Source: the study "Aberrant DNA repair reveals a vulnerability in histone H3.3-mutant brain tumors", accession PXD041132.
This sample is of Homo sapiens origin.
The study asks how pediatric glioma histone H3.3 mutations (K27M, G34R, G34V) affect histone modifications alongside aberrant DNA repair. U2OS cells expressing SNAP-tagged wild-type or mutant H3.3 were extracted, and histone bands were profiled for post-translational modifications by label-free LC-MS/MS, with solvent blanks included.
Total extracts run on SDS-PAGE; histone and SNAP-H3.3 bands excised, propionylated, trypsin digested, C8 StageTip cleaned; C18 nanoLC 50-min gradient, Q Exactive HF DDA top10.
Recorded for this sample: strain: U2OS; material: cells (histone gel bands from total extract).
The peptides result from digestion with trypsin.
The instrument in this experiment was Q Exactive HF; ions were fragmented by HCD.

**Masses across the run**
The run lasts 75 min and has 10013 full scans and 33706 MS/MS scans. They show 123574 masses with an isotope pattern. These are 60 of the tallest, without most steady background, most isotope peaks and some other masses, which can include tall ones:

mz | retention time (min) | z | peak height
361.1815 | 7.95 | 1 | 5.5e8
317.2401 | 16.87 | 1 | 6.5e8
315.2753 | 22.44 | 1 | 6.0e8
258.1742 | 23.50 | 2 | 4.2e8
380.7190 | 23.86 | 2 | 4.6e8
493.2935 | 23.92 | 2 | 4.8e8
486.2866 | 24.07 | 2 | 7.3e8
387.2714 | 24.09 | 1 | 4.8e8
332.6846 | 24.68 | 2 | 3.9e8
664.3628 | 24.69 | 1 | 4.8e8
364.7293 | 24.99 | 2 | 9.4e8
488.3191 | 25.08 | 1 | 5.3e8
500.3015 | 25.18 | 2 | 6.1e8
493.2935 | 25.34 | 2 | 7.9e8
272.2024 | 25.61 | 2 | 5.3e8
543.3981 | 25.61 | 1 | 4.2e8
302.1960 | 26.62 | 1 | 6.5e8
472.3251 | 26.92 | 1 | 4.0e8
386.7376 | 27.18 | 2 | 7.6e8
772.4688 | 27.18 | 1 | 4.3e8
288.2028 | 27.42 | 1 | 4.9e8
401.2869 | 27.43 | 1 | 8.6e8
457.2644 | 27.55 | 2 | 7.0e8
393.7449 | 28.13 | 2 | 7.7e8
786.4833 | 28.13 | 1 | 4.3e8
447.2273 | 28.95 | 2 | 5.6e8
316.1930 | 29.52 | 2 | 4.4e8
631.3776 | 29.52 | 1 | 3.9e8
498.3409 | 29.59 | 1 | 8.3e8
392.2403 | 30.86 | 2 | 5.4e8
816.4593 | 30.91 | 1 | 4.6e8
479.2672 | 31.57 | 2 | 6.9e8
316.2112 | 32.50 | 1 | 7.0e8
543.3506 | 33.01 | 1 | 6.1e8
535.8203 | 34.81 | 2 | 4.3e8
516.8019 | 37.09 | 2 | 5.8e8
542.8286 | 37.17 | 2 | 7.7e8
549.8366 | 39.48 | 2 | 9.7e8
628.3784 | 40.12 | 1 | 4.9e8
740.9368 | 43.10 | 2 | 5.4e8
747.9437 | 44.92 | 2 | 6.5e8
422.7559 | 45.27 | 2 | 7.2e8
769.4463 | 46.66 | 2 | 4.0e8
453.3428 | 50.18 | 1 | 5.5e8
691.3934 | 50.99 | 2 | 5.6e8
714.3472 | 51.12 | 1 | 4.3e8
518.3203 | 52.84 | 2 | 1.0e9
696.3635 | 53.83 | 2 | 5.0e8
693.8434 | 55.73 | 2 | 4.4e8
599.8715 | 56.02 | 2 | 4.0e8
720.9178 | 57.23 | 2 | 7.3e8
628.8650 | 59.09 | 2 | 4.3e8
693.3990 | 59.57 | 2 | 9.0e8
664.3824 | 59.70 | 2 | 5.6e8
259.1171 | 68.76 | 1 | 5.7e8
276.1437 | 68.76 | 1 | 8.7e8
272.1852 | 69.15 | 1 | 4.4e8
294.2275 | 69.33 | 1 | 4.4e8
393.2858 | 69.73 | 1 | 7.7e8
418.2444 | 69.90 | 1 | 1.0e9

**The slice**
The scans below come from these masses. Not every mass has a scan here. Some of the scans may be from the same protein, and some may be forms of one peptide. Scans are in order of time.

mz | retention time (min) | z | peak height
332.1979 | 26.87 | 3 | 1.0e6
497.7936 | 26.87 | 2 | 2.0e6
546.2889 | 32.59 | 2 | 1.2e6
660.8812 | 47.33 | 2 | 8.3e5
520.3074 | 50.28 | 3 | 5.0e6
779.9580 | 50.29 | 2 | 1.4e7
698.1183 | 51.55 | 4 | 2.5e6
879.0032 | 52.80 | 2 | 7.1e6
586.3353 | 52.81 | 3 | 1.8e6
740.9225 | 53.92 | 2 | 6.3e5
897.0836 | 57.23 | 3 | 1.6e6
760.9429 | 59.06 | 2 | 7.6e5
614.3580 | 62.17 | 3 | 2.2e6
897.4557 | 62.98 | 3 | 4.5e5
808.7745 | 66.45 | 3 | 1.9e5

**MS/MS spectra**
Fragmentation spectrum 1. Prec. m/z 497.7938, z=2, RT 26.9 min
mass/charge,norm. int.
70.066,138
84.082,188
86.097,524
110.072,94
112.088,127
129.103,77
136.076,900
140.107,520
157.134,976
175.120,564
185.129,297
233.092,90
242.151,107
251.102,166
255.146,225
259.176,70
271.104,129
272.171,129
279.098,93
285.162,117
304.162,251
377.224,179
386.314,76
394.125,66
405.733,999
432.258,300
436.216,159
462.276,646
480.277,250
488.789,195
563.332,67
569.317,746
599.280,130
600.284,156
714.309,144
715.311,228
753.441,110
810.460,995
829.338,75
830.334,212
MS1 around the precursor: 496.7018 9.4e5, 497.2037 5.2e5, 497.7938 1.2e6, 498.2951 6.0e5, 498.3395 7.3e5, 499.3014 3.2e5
Call: ALGK(+56.03)HKER, good
Protein: Heterogeneous nuclear ribonucleoprotein F (HNRNPF, P52597) (or a close relative)
Ion assignments: 175.120 -> y1 +R; 304.162 -> y2 +E; 432.258 -> y3 +K; 569.317 -> y4 +H; 285.162 -> y4²⁺; 753.441 -> y5 +K(+56.03); 377.224 -> y5²⁺; 810.460 -> y6 +G; 405.733 -> y6²⁺; 462.276 -> y7²⁺ +L; 185.129 -> b2 +AL; 242.151 -> b3 +G; 563.332 -> b5 +K(+56.03)H; 157.134 -> a2; 488.789 -> p-H2O²⁺; 84.082 -> imm(K-NH3); 86.097 -> imm(L/I); 110.072 -> imm(H); 112.088 -> imm(R-NH3)

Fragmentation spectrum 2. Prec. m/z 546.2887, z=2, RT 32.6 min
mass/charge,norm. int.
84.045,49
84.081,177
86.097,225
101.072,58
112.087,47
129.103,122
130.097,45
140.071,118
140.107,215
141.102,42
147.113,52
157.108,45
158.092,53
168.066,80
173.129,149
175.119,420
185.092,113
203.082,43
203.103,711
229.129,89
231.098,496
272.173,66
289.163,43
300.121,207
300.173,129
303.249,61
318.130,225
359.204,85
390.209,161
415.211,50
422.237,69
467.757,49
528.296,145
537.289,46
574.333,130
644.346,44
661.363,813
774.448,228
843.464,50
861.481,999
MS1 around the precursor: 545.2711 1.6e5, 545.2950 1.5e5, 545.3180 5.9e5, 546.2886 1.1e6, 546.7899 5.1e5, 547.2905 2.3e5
Call: TESISK(+56.03)TNR, good
Protein: MKI67 FHA domain-interacting nucleolar phosphoprotein (NIFK, Q9BYG3)
Ion assignments: 175.119 -> y1 +R; 289.163 -> y2 +N; 390.209 -> y3 +T; 574.333 -> y4 +K(+56.03); 661.363 -> y5 +S; 774.448 -> y6 +I; 861.481 -> y7 +S; 231.098 -> b2 +TE; 318.130 -> b3 +S; 157.108 -> y1-H2O; 158.092 -> y1-NH3; 843.464 -> y7-H2O; 422.237 -> y7-H2O²⁺; 300.121 -> b3-H2O; 203.103 -> a2; 537.289 -> p-H2O²⁺; 84.045 -> imm(E-H2O); 86.097 -> imm(L/I); 112.087 -> imm(R-NH3)

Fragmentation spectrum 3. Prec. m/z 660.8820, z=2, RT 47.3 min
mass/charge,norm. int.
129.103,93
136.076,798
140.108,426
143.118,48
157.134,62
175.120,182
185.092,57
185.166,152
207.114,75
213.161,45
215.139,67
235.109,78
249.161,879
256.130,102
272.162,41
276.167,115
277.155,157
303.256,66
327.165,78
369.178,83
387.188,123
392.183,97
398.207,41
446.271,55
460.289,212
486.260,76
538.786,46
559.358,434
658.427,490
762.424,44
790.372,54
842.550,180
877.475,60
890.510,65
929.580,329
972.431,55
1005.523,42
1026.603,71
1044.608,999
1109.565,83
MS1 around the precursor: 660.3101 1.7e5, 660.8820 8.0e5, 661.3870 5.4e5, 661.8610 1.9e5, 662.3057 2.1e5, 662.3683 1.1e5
Call: YIDSK(+56.03)VVK(+56.03)TR, good
Protein: Transforming growth factor beta-2 proprotein (TGFB2, P61812)
Ion assignments: 175.120 -> y1 +R; 276.167 -> y2 +T; 460.289 -> y3 +K(+56.03); 559.358 -> y4 +V; 658.427 -> y5 +V; 842.550 -> y6 +K(+56.03); 929.580 -> y7 +S; 1044.608 -> y8 +D; 277.155 -> b2 +YI; 392.183 -> b3 +D; 1026.603 -> y8-H2O; 249.161 -> a2; 272.162 -> int SK(+56.03); 369.178 -> int DSK(+56.03)-H2O; 387.188 -> int DSK(+56.03); 486.260 -> int DSK(+56.03)V; 136.076 -> imm(Y)

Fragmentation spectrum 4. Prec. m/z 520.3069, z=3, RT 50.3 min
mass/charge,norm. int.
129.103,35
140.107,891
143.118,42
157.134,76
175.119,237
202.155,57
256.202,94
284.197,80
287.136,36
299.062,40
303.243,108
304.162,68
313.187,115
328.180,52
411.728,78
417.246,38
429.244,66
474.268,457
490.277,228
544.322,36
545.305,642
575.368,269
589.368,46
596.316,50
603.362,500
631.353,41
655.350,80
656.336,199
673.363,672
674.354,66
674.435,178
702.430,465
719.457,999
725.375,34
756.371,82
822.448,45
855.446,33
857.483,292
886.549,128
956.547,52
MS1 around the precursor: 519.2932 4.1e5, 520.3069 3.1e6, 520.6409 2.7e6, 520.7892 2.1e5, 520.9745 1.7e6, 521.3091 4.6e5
Call: RYIGIVK(+56.03)QAGLER, good
Protein: Heterogeneous nuclear ribonucleoprotein F (HNRNPF, P52597)
Ion assignments: 175.119 -> y1 +R; 304.162 -> y2 +E; 417.246 -> y3 +L; 474.268 -> y4 +G; 545.305 -> y5 +A; 673.363 -> y6 +Q; 857.483 -> y7 +K(+56.03); 429.244 -> y7²⁺; 956.547 -> y8 +V; 490.277 -> b4; 603.362 -> b5 +I; 702.430 -> b6 +V; 886.549 -> b7 +K(+56.03); 287.136 -> y2-NH3; 655.350 -> y6-H2O; 656.336 -> y6-NH3; 328.180 -> y6-H2O²⁺; 575.368 -> a5; 674.435 -> a6; 256.202 -> int VK(+56.03)-CO; 284.197 -> int VK(+56.03); 313.187 -> int K(+56.03)Q

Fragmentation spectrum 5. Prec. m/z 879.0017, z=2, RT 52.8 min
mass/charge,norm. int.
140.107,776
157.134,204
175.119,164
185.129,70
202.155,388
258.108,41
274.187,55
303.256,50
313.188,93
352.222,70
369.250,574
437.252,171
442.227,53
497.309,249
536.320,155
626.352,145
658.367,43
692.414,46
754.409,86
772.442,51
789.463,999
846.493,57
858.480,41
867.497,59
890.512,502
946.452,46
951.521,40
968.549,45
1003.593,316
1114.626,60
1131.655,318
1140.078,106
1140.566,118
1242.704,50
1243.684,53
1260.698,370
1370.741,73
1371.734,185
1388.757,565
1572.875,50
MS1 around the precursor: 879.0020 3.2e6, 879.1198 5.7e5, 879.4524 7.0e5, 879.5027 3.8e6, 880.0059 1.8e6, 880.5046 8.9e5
Call: K(+56.03)K(+56.03)QEQLTPGVVYVR, fair; else (+56.03)-KK(+56.03)QEQLTPGVVYVR, speculative
Protein: MKI67 FHA domain-interacting nucleolar phosphoprotein (NIFK, Q9BYG3)
Ion assignments, taking the likeliest candidate: 175.119 -> y1 +R; 274.187 -> y2 +V; 437.252 -> y3 +Y; 536.320 -> y4 +V; 692.414 -> y6 +GV; 789.463 -> y7 +P; 890.512 -> y8 +T; 1003.593 -> y9 +L; 1131.655 -> y10 +Q; 1260.698 -> y11 +E; 1388.757 -> y12 +Q; 1572.875 -> y13 +K(+56.03); 369.250 -> b2 +K(+56.03)K(+56.03); 497.309 -> b3 +Q; 626.352 -> b4 +E; 754.409 -> b5 +Q; 867.497 -> b6 +L; 968.549 -> b7 +T; 772.442 -> y7-NH3; 1114.626 -> y10-NH3; 1370.741 -> y12-H2O; 1371.734 -> y12-NH3; 352.222 -> b2-NH3; 951.521 -> b7-NH3; 157.134 -> a1; 258.108 -> int QE; 313.188 -> int K(+56.03)Q; 442.227 -> int K(+56.03)QE

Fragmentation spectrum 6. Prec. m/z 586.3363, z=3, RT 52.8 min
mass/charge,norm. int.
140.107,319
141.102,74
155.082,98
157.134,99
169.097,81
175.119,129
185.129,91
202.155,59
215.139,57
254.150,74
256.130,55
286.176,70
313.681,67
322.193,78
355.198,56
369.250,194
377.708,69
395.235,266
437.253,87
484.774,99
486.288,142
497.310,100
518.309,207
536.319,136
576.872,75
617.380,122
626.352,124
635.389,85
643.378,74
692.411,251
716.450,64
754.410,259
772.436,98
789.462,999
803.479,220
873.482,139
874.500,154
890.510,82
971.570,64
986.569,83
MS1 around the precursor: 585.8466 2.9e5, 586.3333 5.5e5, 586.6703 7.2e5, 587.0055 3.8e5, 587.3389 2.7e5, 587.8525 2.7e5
Call: (+56.03)-KK(+56.03)QEQLTPGVVYVR, fair; else K(+56.03)K(+56.03)QEQLTPGVVYVR, speculative
Protein: MKI67 FHA domain-interacting nucleolar phosphoprotein (NIFK, Q9BYG3)
Ion assignments, taking the likeliest candidate: 175.119 -> y1 +R; 437.253 -> y3 +YV; 536.319 -> y4 +V; 635.389 -> y5 +V; 692.411 -> y6 +G; 789.462 -> y7 +P; 395.235 -> y7²⁺; 890.510 -> y8 +T; 185.129 -> b1 +(+56.03)-K; 369.250 -> b2 +K(+56.03); 497.310 -> b3 +Q; 626.352 -> b4 +E; 313.681 -> b4²⁺; 754.410 -> b5 +Q; 377.708 -> b5²⁺; 484.774 -> b7²⁺ +LT; 518.309 -> y4-H2O; 772.436 -> y7-NH3; 873.482 -> y8-NH3; 986.569 -> y9-NH3; 157.134 -> a1; 155.082 -> int PG; 215.139 -> int LT; 254.150 -> int PGV; 256.130 -> int TPG; 355.198 -> int TPGV

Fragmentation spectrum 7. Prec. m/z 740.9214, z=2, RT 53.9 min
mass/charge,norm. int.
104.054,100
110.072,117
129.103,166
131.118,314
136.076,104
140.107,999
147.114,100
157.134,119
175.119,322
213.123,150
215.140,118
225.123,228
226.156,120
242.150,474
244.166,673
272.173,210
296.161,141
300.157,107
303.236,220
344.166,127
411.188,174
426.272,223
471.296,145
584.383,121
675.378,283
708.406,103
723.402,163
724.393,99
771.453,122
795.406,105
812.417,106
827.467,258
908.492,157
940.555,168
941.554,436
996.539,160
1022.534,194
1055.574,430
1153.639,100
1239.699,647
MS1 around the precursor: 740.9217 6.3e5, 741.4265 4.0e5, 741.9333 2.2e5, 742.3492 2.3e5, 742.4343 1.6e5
Call: IQK(+56.03)DINELNLPK, good
Protein: NEDD8-conjugating enzyme Ubc12 (UBE2M, P61081)
Ion assignments: 147.114 -> y1 +K; 244.166 -> y2 +P; 471.296 -> y4 +NL; 584.383 -> y5 +L; 827.467 -> y7 +NE; 940.555 -> y8 +I; 1055.574 -> y9 +D; 1239.699 -> y10 +K(+56.03); 242.150 -> b2 +IQ; 426.272 -> b3 +K(+56.03); 129.103 -> y1-H2O; 226.156 -> y2-H2O; 675.378 -> y11-H2O²⁺; 225.123 -> b2-NH3; 300.157 -> int K(+56.03)D

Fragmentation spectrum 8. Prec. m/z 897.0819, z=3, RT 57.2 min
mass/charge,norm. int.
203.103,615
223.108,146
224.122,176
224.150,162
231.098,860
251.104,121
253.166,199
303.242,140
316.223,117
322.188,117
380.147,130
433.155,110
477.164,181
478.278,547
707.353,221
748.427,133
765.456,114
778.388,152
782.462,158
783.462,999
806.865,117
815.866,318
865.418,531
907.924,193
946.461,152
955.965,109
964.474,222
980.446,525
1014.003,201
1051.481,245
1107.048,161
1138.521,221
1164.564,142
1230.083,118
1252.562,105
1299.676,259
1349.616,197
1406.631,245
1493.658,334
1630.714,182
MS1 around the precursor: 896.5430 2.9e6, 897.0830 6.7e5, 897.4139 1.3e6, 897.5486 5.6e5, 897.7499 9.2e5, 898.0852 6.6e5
Call: TEMDWVLK(+56.03)HSGPNSADSANDGFVR, good
Protein: Heterogeneous nuclear ribonucleoprotein F (HNRNPF, P52597)
Ion assignments: 478.278 -> y4; 707.353 -> y6 +ND; 778.388 -> y7 +A; 865.418 -> y8 +S; 980.446 -> y9 +D; 1051.481 -> y10 +A; 1138.521 -> y11 +S; 1252.562 -> y12 +N; 1349.616 -> y13 +P; 1406.631 -> y14 +G; 1493.658 -> y15 +S; 1630.714 -> y16 +H; 815.866 -> y16²⁺; 907.924 -> y17²⁺ +K(+56.03); 964.474 -> y18²⁺ +L; 1014.003 -> y19²⁺ +V; 1107.048 -> y20²⁺ +W; 1164.564 -> y21²⁺ +D; 1230.083 -> y22²⁺ +M; 231.098 -> b2 +TE; 477.164 -> b4 +MD; 806.865 -> y16-H2O²⁺; 955.965 -> y18-NH3²⁺; 203.103 -> a2; 322.188 -> int K(+56.03)H; 433.155 -> int MDW

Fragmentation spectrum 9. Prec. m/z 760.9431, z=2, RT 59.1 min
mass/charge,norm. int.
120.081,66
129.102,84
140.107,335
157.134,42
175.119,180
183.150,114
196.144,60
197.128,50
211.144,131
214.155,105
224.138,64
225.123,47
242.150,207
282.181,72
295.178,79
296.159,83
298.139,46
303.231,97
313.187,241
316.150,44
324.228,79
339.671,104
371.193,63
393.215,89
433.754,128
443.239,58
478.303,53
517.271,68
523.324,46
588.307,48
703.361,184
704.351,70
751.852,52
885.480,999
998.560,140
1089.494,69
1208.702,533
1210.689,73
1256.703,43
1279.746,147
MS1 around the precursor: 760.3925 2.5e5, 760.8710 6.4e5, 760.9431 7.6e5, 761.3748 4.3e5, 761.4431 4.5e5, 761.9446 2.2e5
Call: QLAPLLPSLAPSSAR, firm
Protein: Heterogeneous nuclear ribonucleoprotein D-like (HNRNPDL, O14979)
Ion assignments: 175.119 -> y1 +R; 517.271 -> y5; 588.307 -> y6 +A; 885.480 -> y9 +PSL; 443.239 -> y9²⁺; 998.560 -> y10 +L; 1208.702 -> y12 +PL; 1279.746 -> y13 +A; 242.150 -> b2 +QL; 313.187 -> b3 +A; 523.324 -> b5 +PL; 224.138 -> b2-H2O; 225.123 -> b2-NH3; 295.178 -> b3-H2O; 296.159 -> b3-NH3; 393.215 -> b4-NH3; 214.155 -> a2; 183.150 -> int PL-CO; 211.144 -> int PL; 282.181 -> int LAP; 324.228 -> int PLL

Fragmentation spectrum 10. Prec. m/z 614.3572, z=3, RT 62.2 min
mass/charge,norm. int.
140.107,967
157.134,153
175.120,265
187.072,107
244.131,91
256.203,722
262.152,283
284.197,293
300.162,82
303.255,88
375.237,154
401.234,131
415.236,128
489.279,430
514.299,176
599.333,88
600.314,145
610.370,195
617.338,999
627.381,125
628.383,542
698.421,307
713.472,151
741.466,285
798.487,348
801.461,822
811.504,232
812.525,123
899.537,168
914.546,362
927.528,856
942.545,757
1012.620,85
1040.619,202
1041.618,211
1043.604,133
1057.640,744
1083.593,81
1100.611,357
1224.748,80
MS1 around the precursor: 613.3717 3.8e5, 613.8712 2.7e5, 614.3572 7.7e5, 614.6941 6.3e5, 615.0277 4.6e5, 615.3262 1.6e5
Call: RLGLSTLGELK(+56.03)QNLSR, good
Protein: Tumor protein D54 (TPD52L2, O43399)
Ion assignments: 175.120 -> y1 +R; 262.152 -> y2 +S; 375.237 -> y3 +L; 489.279 -> y4 +N; 617.338 -> y5 +Q; 801.461 -> y6 +K(+56.03); 401.234 -> y6²⁺; 914.546 -> y7 +L; 1100.611 -> y9 +GE; 628.383 -> b6; 741.466 -> b7 +L; 798.487 -> b8 +G; 927.528 -> b9 +E; 1040.619 -> b10 +L; 1224.748 -> b11 +K(+56.03); 599.333 -> y5-H2O; 600.314 -> y5-NH3; 1083.593 -> y9-NH3; 610.370 -> b6-H2O; 713.472 -> a7; 899.537 -> a9; 1012.620 -> a10; 187.072 -> int GE; 284.197 -> int LGL; 1041.618 -> b10 isotope

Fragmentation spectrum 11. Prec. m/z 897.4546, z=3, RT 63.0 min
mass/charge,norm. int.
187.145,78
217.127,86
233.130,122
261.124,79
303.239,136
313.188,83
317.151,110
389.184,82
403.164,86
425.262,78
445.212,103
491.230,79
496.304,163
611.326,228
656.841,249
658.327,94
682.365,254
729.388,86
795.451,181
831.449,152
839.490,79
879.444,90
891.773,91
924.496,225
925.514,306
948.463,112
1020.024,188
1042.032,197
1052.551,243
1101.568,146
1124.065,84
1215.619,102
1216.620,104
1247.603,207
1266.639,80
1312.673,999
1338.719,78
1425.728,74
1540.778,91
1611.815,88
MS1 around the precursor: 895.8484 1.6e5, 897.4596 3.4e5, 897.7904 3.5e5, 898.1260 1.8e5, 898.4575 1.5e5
Call: QAYGAK(+56.03)GFSLADIPYQEIAGEHLR, good
Protein: Glypican-6 (GPC6, Q9Y625)
Ion assignments: 425.262 -> y3 +HLR; 611.326 -> y5 +GE; 682.365 -> y6 +A; 795.451 -> y7 +I; 924.496 -> y8 +E; 1052.551 -> y9 +Q; 1215.619 -> y10 +Y; 1312.673 -> y11 +P; 656.841 -> y11²⁺; 1540.778 -> y13 +DI; 1611.815 -> y14 +A; 491.230 -> b5; 879.444 -> b8 +K(+56.03)GF; 948.463 -> b17²⁺; 403.164 -> b4-NH3; 658.327 -> b6-NH3; 1247.603 -> b12-H2O; 729.388 -> b14-H2O²⁺; 891.773 -> p-NH3³⁺; 233.130 -> int PY-CO; 261.124 -> int PY; 313.188 -> int GAK(+56.03); 389.184 -> int PYQ; 1216.620 -> y10 isotope

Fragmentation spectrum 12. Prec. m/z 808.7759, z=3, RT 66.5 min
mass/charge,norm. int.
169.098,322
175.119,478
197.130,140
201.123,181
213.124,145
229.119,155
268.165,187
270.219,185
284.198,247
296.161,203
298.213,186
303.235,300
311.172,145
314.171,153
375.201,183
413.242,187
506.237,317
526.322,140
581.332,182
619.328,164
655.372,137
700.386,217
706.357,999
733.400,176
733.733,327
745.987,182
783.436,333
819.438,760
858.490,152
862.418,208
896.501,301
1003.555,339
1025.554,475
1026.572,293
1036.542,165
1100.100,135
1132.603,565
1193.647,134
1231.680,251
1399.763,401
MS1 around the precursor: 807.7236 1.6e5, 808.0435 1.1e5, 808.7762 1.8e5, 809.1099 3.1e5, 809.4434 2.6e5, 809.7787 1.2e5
Call: K(+56.03)VIEEQLEPAVEK(+56.03)ISIMAER, tentative; else (+56.03)-KVIEEQLEPAVEK(+56.03)ISIMAER, tentative
Protein: Leucine-rich PPR motif-containing protein, mitochondrial (LRPPRC, P42704)
Ion assignments, taking the likeliest candidate: 175.119 -> y1 +R; 375.201 -> y3 +AE; 506.237 -> y4 +M; 619.328 -> y5 +I; 706.357 -> y6 +S; 819.438 -> y7 +I; 1003.555 -> y8 +K(+56.03); 1132.603 -> y9 +E; 1231.680 -> y10 +V; 1399.763 -> y12 +PA; 700.386 -> y12²⁺; 284.198 -> b2 +K(+56.03)V; 526.322 -> b4 +IE; 655.372 -> b5 +E; 783.436 -> b6 +Q; 896.501 -> b7 +L; 1025.554 -> b8 +E; 1193.647 -> b10 +PA; 169.098 -> int PA; 201.123 -> int IS; 229.119 -> int VE; 268.165 -> int PAV; 270.219 -> int K(+56.03)I-CO; 296.161 -> int EK(+56.03)-H2O; 298.213 -> int K(+56.03)I; 314.171 -> int EK(+56.03); 413.242 -> int VEK(+56.03); 581.332 -> int PAVEK(+56.03)

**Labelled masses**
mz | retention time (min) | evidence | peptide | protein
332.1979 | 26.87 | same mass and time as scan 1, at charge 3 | ALGK(+56.03)HKER | HNRNPF (or a close relative)
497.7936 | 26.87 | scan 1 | ALGK(+56.03)HKER | HNRNPF (or a close relative)
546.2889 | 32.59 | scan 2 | TESISK(+56.03)TNR | NIFK
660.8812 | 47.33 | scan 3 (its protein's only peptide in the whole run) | YIDSK(+56.03)VVK(+56.03)TR | TGFB2 (rests on one peptide)
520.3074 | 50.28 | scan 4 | RYIGIVK(+56.03)QAGLER | HNRNPF
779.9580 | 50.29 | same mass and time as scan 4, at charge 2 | RYIGIVK(+56.03)QAGLER | HNRNPF
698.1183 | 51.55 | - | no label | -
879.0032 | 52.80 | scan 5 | K(+56.03)K(+56.03)QEQLTPGVVYVR (site uncertain) | NIFK
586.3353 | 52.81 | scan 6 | (+56.03)-KK(+56.03)QEQLTPGVVYVR (site uncertain) | NIFK
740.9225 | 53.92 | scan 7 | IQK(+56.03)DINELNLPK | UBE2M
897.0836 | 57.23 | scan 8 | TEMDWVLK(+56.03)HSGPNSADSANDGFVR | HNRNPF
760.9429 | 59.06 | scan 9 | QLAPLLPSLAPSSAR | HNRNPDL
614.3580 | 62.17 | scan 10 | RLGLSTLGELK(+56.03)QNLSR | TPD52L2
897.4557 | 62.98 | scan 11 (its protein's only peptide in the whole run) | QAYGAK(+56.03)GFSLADIPYQEIAGEHLR | GPC6 (rests on one peptide)
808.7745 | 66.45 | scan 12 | K(+56.03)VIEEQLEPAVEK(+56.03)ISIMAER (site uncertain) | LRPPRC

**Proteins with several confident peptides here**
- Scans 1, 4 and 8: 3 peptides of Heterogeneous nuclear ribonucleoprotein F (HNRNPF, P52597). These scans cover residues 91-114, 168-175 and 218-230 of its 415 residues. 1 of the peptides could also come from a close relative.
- Scans 2, 5 and 6: 2 peptides of MKI67 FHA domain-interacting nucleolar phosphoprotein (NIFK, Q9BYG3). These scans cover residues 37-50 and 193-201 of its 293 residues.